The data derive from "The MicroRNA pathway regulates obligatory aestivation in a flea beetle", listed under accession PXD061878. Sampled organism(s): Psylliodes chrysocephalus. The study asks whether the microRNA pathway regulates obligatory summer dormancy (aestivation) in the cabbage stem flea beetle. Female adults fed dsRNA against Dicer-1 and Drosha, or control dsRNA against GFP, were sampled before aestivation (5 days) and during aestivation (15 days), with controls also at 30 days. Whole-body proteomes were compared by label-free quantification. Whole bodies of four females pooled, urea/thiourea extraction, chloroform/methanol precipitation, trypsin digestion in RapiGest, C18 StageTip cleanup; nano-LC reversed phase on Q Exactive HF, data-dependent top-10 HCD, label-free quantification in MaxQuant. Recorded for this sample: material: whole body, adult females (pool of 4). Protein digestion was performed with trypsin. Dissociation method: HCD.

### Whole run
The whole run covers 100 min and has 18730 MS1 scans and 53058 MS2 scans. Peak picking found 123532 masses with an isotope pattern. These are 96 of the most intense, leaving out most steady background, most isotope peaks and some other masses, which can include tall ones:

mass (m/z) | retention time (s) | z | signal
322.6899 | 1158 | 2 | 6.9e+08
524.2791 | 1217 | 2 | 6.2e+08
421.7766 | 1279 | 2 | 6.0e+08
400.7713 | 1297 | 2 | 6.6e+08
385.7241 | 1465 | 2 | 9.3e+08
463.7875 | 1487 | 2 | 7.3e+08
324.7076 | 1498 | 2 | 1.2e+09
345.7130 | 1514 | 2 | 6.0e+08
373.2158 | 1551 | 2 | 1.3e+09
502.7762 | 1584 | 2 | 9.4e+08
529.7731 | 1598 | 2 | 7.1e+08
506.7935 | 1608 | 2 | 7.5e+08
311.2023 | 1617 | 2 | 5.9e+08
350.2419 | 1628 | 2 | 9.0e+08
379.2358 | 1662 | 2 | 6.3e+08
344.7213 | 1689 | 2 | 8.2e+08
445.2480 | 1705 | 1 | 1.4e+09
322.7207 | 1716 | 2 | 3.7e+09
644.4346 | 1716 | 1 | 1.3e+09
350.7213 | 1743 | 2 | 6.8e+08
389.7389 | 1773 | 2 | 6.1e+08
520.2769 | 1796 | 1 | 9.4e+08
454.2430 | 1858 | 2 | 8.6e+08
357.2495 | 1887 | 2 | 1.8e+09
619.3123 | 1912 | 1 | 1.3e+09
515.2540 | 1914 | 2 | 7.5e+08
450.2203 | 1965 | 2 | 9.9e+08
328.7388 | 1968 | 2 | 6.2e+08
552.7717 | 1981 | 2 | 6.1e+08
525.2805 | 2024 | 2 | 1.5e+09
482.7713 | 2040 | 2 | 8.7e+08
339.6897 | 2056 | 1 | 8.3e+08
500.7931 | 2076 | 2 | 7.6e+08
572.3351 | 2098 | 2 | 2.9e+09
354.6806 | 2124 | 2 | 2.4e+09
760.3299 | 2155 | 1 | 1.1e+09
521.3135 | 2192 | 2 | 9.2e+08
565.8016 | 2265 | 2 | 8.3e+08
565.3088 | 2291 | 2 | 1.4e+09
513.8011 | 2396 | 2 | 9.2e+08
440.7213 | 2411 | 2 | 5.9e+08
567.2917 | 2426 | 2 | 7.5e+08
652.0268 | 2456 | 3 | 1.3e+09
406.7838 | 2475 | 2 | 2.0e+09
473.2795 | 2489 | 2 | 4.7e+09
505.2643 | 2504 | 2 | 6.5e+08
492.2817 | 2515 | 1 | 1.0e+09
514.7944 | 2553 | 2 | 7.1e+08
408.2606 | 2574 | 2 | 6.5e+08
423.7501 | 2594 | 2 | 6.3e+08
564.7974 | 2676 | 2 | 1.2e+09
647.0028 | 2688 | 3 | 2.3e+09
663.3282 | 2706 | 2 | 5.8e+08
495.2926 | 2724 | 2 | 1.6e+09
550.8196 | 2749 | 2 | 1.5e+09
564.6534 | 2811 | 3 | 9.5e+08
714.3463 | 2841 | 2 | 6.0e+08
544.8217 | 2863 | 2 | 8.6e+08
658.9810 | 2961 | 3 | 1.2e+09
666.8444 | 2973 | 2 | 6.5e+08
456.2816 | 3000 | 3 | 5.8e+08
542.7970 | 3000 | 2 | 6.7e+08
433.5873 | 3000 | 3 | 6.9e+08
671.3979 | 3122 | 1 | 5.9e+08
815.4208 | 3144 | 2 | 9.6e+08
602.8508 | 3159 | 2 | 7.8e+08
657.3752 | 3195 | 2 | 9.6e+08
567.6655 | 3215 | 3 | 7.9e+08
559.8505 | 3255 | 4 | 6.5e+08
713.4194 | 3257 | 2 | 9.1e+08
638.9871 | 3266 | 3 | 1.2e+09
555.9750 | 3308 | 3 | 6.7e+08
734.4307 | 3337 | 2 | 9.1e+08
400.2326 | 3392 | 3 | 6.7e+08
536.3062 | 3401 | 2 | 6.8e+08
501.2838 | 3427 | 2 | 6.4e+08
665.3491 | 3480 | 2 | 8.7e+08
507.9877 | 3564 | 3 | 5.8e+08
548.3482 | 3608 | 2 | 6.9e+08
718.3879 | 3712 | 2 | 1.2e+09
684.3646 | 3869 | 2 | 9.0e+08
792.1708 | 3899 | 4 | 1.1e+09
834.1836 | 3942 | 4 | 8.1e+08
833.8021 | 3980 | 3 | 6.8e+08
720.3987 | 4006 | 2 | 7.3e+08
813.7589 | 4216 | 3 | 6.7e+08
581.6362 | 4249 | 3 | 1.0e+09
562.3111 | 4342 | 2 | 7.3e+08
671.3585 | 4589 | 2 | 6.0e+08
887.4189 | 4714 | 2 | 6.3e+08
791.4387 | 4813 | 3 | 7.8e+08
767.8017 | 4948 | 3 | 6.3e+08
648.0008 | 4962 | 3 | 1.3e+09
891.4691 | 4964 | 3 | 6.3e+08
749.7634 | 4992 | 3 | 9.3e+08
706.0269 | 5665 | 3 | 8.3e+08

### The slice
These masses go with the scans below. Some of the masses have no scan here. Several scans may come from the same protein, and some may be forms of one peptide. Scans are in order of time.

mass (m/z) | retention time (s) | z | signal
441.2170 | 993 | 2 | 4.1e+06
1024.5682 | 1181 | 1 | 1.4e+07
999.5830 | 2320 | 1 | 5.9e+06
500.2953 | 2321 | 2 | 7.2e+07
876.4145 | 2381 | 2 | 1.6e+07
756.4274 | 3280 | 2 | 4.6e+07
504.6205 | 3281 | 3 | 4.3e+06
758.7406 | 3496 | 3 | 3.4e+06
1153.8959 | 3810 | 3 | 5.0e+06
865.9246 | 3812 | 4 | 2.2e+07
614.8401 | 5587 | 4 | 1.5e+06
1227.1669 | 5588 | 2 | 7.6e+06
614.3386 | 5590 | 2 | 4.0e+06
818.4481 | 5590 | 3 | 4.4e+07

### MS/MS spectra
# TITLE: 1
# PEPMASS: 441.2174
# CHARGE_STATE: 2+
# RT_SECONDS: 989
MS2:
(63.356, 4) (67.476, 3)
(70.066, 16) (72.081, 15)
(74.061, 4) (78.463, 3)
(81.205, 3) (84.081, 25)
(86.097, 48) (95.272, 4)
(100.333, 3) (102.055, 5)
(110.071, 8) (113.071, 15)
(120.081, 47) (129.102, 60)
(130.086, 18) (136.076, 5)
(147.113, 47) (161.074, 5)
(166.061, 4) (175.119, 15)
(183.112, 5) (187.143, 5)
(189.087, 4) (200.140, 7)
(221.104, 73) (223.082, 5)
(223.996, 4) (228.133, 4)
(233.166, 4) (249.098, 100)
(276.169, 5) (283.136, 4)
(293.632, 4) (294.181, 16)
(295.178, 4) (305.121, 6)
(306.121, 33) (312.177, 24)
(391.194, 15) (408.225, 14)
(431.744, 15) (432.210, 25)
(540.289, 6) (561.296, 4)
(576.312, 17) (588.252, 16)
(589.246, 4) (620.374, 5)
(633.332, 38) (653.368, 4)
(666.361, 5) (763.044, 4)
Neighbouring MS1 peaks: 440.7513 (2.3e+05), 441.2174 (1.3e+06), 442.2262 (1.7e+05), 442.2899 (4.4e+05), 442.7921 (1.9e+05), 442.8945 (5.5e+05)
Best candidate: [-17.0265]-QHGPANFK
Confidence in the match: 0.99
Runners-up: none
Peak annotations: {"y1": 147.11, "y2": 294.18, "y3": 408.23, "y5": 576.31, "y6": 633.33, "b2": 249.10, "b3": 306.12, "b6": 588.25, "y1-18": 129.10, "y1-17": 130.09, "y2-18": 276.17, "y3-17": 391.19, "a2": 221.10, "precursor-18^2": 432.21, "P immonium": 70.07, "K-17 immonium": 84.08, "H immonium": 110.07, "F immonium": 120.08}

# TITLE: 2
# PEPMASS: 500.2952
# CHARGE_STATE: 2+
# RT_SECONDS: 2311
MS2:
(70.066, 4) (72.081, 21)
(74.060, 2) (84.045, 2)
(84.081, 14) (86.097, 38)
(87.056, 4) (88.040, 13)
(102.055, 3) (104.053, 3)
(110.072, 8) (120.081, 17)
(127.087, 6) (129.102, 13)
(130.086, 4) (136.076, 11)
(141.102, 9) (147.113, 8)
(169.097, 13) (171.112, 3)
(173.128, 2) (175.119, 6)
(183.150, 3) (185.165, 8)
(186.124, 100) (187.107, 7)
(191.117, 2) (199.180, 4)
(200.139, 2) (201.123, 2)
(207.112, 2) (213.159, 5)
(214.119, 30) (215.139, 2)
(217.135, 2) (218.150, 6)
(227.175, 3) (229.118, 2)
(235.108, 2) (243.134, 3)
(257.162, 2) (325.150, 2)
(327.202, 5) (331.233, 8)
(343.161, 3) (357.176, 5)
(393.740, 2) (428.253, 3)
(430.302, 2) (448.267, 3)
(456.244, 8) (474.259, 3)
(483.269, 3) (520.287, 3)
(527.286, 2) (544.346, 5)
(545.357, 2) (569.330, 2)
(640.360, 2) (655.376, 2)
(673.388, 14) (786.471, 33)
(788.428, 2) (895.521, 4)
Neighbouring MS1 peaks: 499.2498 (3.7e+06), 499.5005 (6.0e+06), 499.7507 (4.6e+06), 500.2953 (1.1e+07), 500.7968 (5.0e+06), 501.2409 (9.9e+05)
Best candidate: NVLENVLAK
Confidence in the match: 0.99
Runners-up: none
Peak annotations: {"y1": 147.11, "y2": 218.15, "y3": 331.23, "y4": 430.30, "y5": 544.35, "y6": 673.39, "y7": 786.47, "y7^2": 393.74, "b2": 214.12, "b3": 327.20, "b4": 456.24, "y1-18": 129.10, "y1-17": 130.09, "y2-18": 200.14, "y2-17": 201.12, "y6-18": 655.38, "a1": 87.06, "a2": 186.12, "a4": 428.25, "internal-VL-28": 185.17, "internal-VL": 213.16, "internal-LE-28": 215.14, "internal-LE": 243.13, "internal-ENV-18": 325.15, "internal-ENV": 343.16, "internal-LEN": 357.18, "V immonium": 72.08, "E-18 immonium": 84.05, "K-17 immonium": 84.08, "L/I immonium": 86.10, "E immonium": 102.06}

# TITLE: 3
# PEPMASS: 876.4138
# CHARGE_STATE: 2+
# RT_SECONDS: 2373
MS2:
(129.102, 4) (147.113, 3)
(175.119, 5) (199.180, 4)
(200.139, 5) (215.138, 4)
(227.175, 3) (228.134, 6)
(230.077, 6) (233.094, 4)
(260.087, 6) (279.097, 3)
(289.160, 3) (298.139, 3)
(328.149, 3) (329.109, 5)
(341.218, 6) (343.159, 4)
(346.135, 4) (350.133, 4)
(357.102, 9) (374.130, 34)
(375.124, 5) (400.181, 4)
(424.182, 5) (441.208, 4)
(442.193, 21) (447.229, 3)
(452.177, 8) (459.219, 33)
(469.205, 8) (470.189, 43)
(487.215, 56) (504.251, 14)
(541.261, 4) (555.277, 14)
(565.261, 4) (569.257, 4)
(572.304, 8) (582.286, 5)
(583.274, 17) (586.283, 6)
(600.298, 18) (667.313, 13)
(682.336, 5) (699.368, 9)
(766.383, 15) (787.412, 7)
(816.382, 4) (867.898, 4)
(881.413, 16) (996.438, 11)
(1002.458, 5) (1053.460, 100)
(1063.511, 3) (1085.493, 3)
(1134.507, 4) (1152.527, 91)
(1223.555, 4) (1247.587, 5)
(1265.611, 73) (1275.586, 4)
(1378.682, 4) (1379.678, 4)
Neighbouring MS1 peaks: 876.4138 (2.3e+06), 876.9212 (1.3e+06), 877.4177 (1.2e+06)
Best candidate: SGDNIIVGDDVYGGTNR
Confidence in the match: 0.99
Runners-up: none
Peak annotations: {"y1": 175.12, "y2": 289.16, "y4": 447.23, "y5": 504.25, "y6": 667.31, "y7": 766.38, "y8": 881.41, "y8^2": 441.21, "y9": 996.44, "y10": 1053.46, "y11": 1152.53, "y12": 1265.61, "y13": 1378.68, "b3": 260.09, "b4": 374.13, "b5": 487.22, "b6": 600.30, "b7": 699.37, "y11-18": 1134.51, "y12-18": 1247.59, "b4-17": 357.10, "b5-18": 469.21, "b5-17": 470.19, "b6-18": 582.29, "b6-17": 583.27, "b7-17": 682.34, "a4": 346.14, "a5": 459.22, "a6": 572.30, "precursor-17^2": 867.90, "internal-II-28": 199.18, "internal-NI-28": 200.14, "internal-II": 227.18, "internal-NI": 228.13, "internal-DN": 230.08, "internal-NII": 341.22, "internal-DNI": 343.16, "internal-GDNI": 400.18, "y13 M+1": 1379.68}

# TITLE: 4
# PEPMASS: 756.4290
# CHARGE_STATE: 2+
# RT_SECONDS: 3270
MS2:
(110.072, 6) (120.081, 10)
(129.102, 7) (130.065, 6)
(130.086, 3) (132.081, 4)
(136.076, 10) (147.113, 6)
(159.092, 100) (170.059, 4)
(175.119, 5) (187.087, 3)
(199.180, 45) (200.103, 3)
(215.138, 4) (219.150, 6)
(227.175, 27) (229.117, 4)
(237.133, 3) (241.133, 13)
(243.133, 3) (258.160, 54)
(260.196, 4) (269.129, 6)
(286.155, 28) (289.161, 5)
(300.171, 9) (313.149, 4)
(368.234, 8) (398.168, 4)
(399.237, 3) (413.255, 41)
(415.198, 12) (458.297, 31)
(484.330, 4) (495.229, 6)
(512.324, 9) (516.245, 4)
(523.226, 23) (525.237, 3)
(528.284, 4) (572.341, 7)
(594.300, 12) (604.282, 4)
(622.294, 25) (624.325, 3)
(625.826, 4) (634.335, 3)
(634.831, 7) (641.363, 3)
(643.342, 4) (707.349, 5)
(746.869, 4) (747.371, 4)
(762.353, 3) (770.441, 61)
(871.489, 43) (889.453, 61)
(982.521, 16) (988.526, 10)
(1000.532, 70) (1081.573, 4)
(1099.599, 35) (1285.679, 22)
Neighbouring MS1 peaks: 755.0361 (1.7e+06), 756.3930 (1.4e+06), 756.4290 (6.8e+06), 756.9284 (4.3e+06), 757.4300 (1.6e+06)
Best candidate: LIWVETPTNPTLK
Confidence in the match: 0.99
Runners-up: none
Peak annotations: {"y1": 147.11, "y2": 260.20, "y4": 458.30, "y5": 572.34, "y7": 770.44, "y8": 871.49, "y9": 1000.53, "y10": 1099.60, "y11": 1285.68, "y11^2": 643.34, "b2": 227.18, "b3": 413.26, "b4": 512.32, "b5": 641.36, "y1-18": 129.10, "y1-17": 130.09, "y9-18": 982.52, "y11-18^2": 634.34, "y11-17^2": 634.83, "a2": 199.18, "a4": 484.33, "internal-TL": 215.14, "internal-VE": 229.12, "internal-WV-28": 258.16, "internal-WV": 286.16, "internal-IW": 300.17, "internal-PTN": 313.15, "internal-IWV": 399.24, "internal-WVE": 415.20, "internal-WVET": 516.25, "internal-IWVE": 528.28, "W immonium": 159.09}

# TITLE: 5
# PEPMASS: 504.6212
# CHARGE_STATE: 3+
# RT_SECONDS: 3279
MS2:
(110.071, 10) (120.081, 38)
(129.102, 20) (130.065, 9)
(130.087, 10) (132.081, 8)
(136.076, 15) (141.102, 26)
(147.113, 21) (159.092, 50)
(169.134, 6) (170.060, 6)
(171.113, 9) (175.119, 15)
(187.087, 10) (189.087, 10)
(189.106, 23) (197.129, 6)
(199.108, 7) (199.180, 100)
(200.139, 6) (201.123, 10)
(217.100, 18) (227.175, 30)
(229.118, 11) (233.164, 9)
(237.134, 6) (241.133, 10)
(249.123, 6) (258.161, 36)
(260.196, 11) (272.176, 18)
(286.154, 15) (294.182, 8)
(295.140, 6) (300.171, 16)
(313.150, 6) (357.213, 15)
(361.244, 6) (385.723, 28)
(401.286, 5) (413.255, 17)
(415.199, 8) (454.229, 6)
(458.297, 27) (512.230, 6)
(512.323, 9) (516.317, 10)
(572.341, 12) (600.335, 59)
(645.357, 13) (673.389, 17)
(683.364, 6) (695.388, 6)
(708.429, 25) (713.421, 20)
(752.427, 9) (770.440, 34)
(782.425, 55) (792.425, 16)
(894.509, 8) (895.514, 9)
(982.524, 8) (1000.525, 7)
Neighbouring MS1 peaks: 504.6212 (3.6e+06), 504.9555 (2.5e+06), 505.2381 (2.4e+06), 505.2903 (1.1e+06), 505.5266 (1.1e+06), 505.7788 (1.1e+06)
The same neutral mass as scan 4, at another charge and at about the same time. Recurring here: that scan's b3, b4, y1, y2, y4, y5, y7 and y9.
Best candidate: LIWVETPTNPTLK
Confidence in the match: 0.99
Runners-up: none
Peak annotations: {"y1": 147.11, "y2": 260.20, "y3": 361.24, "y4": 458.30, "y5": 572.34, "y6": 673.39, "y7": 770.44, "y7^2": 385.72, "y9": 1000.53, "b2": 227.18, "b3": 413.26, "b4": 512.32, "y1-18": 129.10, "y1-17": 130.09, "y7-18": 752.43, "y9-18": 982.52, "a2": 199.18, "internal-PTN-18": 295.14, "internal-PTN": 313.15, "internal-WVE": 415.20, "W immonium": 159.09}

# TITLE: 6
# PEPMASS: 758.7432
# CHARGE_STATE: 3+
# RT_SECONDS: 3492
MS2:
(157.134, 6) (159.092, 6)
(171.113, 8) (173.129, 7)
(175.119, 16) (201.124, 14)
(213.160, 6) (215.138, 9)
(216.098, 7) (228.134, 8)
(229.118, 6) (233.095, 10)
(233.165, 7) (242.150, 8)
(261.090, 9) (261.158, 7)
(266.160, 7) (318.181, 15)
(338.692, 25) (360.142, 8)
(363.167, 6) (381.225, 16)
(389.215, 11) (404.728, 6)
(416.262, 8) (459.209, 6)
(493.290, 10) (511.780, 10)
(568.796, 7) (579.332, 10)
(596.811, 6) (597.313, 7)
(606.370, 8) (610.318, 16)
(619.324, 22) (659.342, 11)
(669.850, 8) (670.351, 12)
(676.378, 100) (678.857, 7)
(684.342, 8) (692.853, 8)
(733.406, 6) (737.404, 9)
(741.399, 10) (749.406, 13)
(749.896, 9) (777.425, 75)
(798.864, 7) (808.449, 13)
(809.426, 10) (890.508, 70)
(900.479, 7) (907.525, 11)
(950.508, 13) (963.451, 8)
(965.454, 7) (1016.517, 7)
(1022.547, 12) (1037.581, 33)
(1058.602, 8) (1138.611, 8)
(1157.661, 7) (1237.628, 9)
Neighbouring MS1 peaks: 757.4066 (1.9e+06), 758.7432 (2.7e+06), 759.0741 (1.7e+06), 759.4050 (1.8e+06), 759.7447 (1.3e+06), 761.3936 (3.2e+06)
Best candidate: KHNIIMAVDNTFLTPYLQR
Confidence in the match: 0.99
Runners-up: none
Peak annotations: {"y1": 175.12, "y3": 416.26, "y4": 579.33, "y5": 676.38, "y5^2": 338.69, "y6": 777.43, "y6^2": 389.22, "y7": 890.51, "y8": 1037.58, "y9": 1138.61, "y11^2": 684.34, "y17^3": 670.35, "b2": 266.16, "b4": 493.29, "b5": 606.37, "b6": 737.40, "b7": 808.45, "b7^2": 404.73, "b8": 907.53, "b9": 1022.55, "b9^2": 511.78, "b10^2": 568.80, "b11": 1237.63, "b11^2": 619.32, "b12^2": 692.85, "b13^2": 749.41, "y5-17": 659.34, "b11-18^2": 610.32, "internal-AV": 171.11, "internal-LT": 215.14, "internal-NT": 216.10, "internal-NI": 228.13, "internal-FL-28": 233.17, "internal-LQ": 242.15, "internal-FL": 261.16, "internal-NTF": 363.17}

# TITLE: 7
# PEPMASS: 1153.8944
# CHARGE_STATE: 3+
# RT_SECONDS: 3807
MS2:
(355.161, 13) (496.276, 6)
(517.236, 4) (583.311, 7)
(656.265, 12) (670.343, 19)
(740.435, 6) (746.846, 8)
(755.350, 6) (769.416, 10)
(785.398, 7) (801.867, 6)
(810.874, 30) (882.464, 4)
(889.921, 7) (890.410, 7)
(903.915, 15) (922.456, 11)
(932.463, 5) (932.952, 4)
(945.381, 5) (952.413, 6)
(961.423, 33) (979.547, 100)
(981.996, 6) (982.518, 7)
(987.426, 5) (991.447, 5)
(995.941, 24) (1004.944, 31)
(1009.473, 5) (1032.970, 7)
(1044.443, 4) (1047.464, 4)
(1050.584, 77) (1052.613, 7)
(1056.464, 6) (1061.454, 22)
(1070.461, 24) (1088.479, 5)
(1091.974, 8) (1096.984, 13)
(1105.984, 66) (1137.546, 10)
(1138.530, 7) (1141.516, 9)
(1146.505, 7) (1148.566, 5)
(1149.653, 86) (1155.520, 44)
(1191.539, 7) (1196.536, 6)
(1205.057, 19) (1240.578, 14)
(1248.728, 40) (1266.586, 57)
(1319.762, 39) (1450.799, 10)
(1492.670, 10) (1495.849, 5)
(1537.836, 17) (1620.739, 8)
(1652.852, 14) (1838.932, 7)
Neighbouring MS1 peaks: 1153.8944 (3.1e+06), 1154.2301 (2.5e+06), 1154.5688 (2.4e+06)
Best candidate: GFATSAIHHSQEPEQWDSMAVVAPLVSSTTFK at M+1
Confidence in the match: 0.99
Runners-up: none
Peak annotations: {"y4": 496.28, "y5": 583.31, "y6": 670.34, "y7": 769.42, "y9": 979.55, "y10": 1050.58, "y11": 1149.65, "y12": 1248.73, "y13": 1319.76, "y14": 1450.80, "y15": 1537.84, "y16": 1652.85, "y17": 1838.93, "b8": 785.40, "b9": 922.46, "b11": 1137.55, "b12": 1266.59, "b14": 1492.67, "b14^2": 746.85, "b15": 1620.74, "b15^2": 810.87, "b16^2": 903.92, "b17^2": 961.42, "b18^2": 1004.94, "b19^2": 1070.46, "b20^2": 1105.98, "b21^2": 1155.52, "b22^2": 1205.06, "b23^2": 1240.58, "b6-18": 517.24, "b15-18^2": 801.87, "b17-18^2": 952.41, "b18-18^2": 995.94, "b19-18^2": 1061.45, "b20-18^2": 1096.98, "b21-18^2": 1146.51, "b22-17^2": 1196.54, "internal-QEP": 355.16, "internal-PEQWD": 656.27}

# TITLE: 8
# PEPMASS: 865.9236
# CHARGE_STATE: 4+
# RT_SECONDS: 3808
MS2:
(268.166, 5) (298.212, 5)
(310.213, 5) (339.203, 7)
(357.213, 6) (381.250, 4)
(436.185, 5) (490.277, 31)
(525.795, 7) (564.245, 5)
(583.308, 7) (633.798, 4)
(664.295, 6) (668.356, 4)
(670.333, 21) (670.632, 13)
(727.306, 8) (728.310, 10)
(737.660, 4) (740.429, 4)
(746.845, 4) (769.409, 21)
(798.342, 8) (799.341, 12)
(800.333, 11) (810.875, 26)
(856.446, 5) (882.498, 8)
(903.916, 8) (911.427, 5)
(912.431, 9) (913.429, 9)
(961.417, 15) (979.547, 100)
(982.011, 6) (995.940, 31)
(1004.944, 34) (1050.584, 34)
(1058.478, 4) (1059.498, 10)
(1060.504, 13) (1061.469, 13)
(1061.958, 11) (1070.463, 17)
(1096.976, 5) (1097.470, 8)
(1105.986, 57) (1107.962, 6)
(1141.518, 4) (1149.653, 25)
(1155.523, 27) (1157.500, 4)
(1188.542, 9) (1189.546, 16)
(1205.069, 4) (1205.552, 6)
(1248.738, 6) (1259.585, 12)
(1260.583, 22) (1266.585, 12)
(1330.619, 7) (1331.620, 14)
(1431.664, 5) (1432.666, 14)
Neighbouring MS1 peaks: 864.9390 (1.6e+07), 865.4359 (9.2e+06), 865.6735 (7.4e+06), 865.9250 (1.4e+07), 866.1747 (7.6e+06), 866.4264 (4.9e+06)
Best candidate: GFATSAIHHSQEPEQWDSMAVVAPLVSSTTFK at M+2
Confidence in the match: 0.90
Runners-up: none
Peak annotations: {"y5": 583.31, "y7": 769.41, "y8": 882.50, "y9": 979.55, "y9^2": 490.28, "y10": 1050.58, "y10^2": 525.80, "y11": 1149.65, "b12": 1266.59, "b12^2": 633.80, "b14^2": 746.85, "b15^2": 810.88, "b16^2": 903.92, "b18^2": 1004.94, "b19^2": 1070.46, "b20^2": 1105.99, "b20^3": 737.66, "b21^2": 1155.52, "b18-18^2": 995.94, "b19-17^2": 1061.96, "b20-18^2": 1096.98, "b20-17^2": 1097.47, "internal-VAP": 268.17, "internal-PLV": 310.21, "internal-VAPL": 381.25}

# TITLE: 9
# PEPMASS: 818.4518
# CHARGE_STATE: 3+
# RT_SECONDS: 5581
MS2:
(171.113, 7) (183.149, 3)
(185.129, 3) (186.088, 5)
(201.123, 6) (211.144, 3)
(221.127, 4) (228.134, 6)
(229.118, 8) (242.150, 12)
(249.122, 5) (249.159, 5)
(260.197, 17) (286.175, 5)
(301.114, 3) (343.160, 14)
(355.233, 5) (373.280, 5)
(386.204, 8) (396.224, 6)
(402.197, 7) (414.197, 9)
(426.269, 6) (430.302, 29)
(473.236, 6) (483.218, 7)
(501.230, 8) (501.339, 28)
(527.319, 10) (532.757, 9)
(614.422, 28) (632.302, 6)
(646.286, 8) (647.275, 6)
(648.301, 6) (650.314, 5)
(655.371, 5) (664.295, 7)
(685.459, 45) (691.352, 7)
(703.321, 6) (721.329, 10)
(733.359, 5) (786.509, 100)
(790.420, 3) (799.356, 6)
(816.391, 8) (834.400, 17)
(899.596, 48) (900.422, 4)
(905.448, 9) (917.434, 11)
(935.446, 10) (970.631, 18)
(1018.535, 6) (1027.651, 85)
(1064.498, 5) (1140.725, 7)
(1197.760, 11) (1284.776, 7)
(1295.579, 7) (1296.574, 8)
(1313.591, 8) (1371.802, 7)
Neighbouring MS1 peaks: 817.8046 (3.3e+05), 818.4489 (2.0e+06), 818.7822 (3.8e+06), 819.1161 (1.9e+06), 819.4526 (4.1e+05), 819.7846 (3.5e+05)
Best candidate: LDNASYGLTFSSGLGAITAIAGLLK
Confidence in the match: 0.99
Runners-up: none
Peak annotations: {"y2": 260.20, "y3": 373.28, "y4": 430.30, "y5": 501.34, "y6": 614.42, "y7": 685.46, "y8": 786.51, "y9": 899.60, "y10": 970.63, "y11": 1027.65, "y12": 1140.73, "y13": 1197.76, "y14": 1284.78, "b2": 229.12, "b3": 343.16, "b4": 414.20, "b5": 501.23, "b6": 664.30, "b8": 834.40, "b9": 935.45, "b13": 1313.59, "b5-18": 483.22, "b6-18": 646.29, "b6-17": 647.28, "b8-18": 816.39, "b9-18": 917.43, "b10-18": 1064.50, "b13-18": 1295.58, "b13-17": 1296.57, "a2": 201.12, "a4": 386.20, "a5": 473.24, "internal-GL": 171.11, "internal-AI": 185.13, "internal-NA": 186.09, "internal-TF-28": 221.13, "internal-GLG": 228.13, "internal-LGA": 242.15, "internal-TF": 249.12, "internal-AIT": 286.18, "internal-DNA": 301.11, "internal-LGAI": 355.23}

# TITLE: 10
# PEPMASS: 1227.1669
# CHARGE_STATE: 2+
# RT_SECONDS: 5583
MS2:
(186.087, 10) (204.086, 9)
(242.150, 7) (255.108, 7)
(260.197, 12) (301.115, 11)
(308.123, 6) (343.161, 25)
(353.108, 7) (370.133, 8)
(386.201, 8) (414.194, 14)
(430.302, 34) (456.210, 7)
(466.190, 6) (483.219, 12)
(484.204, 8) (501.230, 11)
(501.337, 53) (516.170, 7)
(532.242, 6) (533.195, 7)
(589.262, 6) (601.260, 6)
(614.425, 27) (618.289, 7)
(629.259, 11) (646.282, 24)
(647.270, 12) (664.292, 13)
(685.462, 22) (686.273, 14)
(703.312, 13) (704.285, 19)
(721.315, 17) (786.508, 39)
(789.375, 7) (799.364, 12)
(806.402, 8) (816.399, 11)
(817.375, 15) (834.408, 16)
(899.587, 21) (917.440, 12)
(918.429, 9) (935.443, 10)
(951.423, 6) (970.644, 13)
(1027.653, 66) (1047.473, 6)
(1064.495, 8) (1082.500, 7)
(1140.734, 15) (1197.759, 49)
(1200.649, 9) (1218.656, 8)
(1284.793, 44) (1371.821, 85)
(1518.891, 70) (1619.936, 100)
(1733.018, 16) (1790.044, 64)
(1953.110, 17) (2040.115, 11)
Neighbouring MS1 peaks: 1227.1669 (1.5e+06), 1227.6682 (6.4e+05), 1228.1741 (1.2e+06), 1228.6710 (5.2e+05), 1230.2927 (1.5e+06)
The same neutral mass as scan 9, in a different charge state and at about the same time. Recurring here: scan 9's y7, y8, y9, y10, y11, y12, y13 and y14.
Best candidate: LDNASYGLTFSSGLGAITAIAGLLK
Confidence in the match: 0.99
Runners-up: none
Peak annotations: {"y2": 260.20, "y4": 430.30, "y5": 501.34, "y6": 614.43, "y7": 685.46, "y8": 786.51, "y9": 899.59, "y10": 970.64, "y11": 1027.65, "y12": 1140.73, "y13": 1197.76, "y14": 1284.79, "y15": 1371.82, "y16": 1518.89, "y17": 1619.94, "y18": 1733.02, "y19": 1790.04, "y20": 1953.11, "y21": 2040.12, "b3": 343.16, "b4": 414.19, "b5": 501.23, "b6": 664.29, "b7": 721.32, "b8": 834.41, "b9": 935.44, "b10": 1082.50, "b5-18": 483.22, "b5-17": 484.20, "b6-18": 646.28, "b6-17": 647.27, "b7-18": 703.31, "b7-17": 704.29, "b8-18": 816.40, "b8-17": 817.38, "b9-18": 917.44, "b9-17": 918.43, "b10-18": 1064.50, "a4": 386.20, "a8": 806.40, "precursor-17^2": 1218.66, "internal-NA": 186.09, "internal-LGA": 242.15, "internal-DNA": 301.12, "internal-SYG": 308.12}

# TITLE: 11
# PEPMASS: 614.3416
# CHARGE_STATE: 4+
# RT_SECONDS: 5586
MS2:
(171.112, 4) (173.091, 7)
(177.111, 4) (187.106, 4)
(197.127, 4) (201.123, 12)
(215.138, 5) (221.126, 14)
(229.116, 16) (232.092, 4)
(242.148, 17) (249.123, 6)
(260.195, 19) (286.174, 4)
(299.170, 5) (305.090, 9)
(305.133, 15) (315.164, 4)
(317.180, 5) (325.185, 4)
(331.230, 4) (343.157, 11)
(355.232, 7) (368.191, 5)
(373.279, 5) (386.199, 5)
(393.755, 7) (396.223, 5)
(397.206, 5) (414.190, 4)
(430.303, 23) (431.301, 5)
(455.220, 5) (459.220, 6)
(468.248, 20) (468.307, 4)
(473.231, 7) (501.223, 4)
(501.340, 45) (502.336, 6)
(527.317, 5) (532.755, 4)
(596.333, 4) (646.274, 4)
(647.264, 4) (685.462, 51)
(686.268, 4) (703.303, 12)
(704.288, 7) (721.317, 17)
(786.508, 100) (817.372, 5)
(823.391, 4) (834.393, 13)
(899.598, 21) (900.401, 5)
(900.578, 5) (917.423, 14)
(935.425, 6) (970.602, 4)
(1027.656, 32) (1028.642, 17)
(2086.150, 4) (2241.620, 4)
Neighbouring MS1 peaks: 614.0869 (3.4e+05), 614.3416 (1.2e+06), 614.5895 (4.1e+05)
Best candidate: LDNASYGLTFSSGLGAITAIAGLLK at M+1
Confidence in the match: 0.99
Runners-up: none
Peak annotations: {"y2": 260.20, "y3": 373.28, "y4": 430.30, "y5": 501.34, "y7": 685.46, "y8": 786.51, "y8^2": 393.76, "y9": 899.60, "y11": 1027.66, "b2": 229.12, "b3": 343.16, "b5": 501.22, "b7": 721.32, "b8": 834.39, "b6-18": 646.27, "b6-17": 647.26, "b7-18": 703.30, "b7-17": 704.29, "b8-17": 817.37, "b9-18": 917.42, "a2": 201.12, "a3": 315.16, "a5": 473.23, "internal-GL": 171.11, "internal-TA": 173.09, "internal-LT-18": 197.13, "internal-LT": 215.14, "internal-TF-28": 221.13, "internal-SSG": 232.09, "internal-LGA": 242.15, "internal-TF": 249.12, "internal-AIT": 286.17, "internal-GLGA": 299.17, "internal-LGAI": 355.23}

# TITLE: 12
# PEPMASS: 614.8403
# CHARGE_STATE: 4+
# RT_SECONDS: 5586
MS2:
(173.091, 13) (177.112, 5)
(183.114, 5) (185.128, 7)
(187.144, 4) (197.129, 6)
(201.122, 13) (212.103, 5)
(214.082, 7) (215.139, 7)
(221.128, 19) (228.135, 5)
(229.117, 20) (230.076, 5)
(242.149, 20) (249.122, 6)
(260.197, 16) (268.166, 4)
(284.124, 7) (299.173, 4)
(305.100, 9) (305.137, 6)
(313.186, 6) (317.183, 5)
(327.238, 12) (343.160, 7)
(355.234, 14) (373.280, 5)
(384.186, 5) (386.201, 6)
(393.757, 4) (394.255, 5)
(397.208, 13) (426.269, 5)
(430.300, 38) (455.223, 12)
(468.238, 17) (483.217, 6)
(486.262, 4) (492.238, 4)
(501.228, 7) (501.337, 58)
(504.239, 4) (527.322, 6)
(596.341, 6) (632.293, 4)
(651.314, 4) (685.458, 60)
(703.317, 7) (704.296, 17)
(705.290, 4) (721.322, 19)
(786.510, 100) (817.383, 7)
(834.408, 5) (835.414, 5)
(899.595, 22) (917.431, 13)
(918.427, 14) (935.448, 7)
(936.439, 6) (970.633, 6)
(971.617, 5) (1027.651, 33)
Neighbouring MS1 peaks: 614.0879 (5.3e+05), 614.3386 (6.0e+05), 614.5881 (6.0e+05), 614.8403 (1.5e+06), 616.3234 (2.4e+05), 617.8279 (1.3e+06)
Best candidate: LDNASYGLTFSSGLGAITAIAGLLK at M+3
Confidence in the match: 0.99
Runners-up: none
Peak annotations: {"y2": 260.20, "y3": 373.28, "y3^2": 187.14, "y4": 430.30, "y5": 501.34, "y7": 685.46, "y8": 786.51, "y8^2": 393.76, "y9": 899.60, "y10": 970.63, "y11": 1027.65, "b2": 229.12, "b3": 343.16, "b5": 501.23, "b7": 721.32, "b8": 834.41, "b9": 935.45, "b5-18": 483.22, "b7-18": 703.32, "b7-17": 704.30, "b8-17": 817.38, "b9-18": 917.43, "b9-17": 918.43, "a2": 201.12, "internal-TA": 173.09, "internal-AI": 185.13, "internal-LT-18": 197.13, "internal-LT": 215.14, "internal-TF-28": 221.13, "internal-GLG": 228.14, "internal-DN": 230.08, "internal-LGA": 242.15, "internal-TF": 249.12, "internal-GLGA": 299.17, "internal-AIAG": 313.19, "internal-LGAI": 355.23, "y8^2 M+1": 394.26, "b8 M+1": 835.41}

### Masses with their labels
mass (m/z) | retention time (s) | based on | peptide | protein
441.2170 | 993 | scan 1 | [-17.0265]-QHGPANFK | cystathionine gamma-lyase (A0A9P0CIG1)
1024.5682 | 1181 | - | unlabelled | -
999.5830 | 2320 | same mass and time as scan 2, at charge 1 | NVLENVLAK | cystathionine gamma-lyase (A0A9P0CIG1)
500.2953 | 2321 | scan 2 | NVLENVLAK | cystathionine gamma-lyase (A0A9P0CIG1)
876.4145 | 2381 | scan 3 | SGDNIIVGDDVYGGTNR | cystathionine gamma-lyase (A0A9P0CIG1)
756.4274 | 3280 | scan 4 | LIWVETPTNPTLK | cystathionine gamma-lyase (A0A9P0CIG1)
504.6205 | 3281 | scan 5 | LIWVETPTNPTLK | cystathionine gamma-lyase (A0A9P0CIG1)
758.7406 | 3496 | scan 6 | KHNIIMAVDNTFLTPYLQR | cystathionine gamma-lyase (A0A9P0CIG1)
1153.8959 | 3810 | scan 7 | GFATSAIHHSQEPEQWDSMAVVAPLVSSTTFK at M+1 | cystathionine gamma-lyase (A0A9P0CIG1)
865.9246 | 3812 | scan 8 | GFATSAIHHSQEPEQWDSMAVVAPLVSSTTFK at M+2 | cystathionine gamma-lyase (A0A9P0CIG1)
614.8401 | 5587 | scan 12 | LDNASYGLTFSSGLGAITAIAGLLK at M+3 | cystathionine gamma-lyase (A0A9P0CIG1)
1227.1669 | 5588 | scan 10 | LDNASYGLTFSSGLGAITAIAGLLK | cystathionine gamma-lyase (A0A9P0CIG1)
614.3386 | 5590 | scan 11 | LDNASYGLTFSSGLGAITAIAGLLK at M+1 | cystathionine gamma-lyase (A0A9P0CIG1)
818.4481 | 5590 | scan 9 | LDNASYGLTFSSGLGAITAIAGLLK | cystathionine gamma-lyase (A0A9P0CIG1)

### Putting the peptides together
- Scans 1, 2, 3, 4, 5, 6, 7, 8, 9, 10, 11 and 12: 7 peptides of cystathionine gamma-lyase (PSYICH_LOCUS1397, A0A9P0CIG1). These scans cover residues 21-60, 73-123, 157-169 and 182-200 of its 401 residues.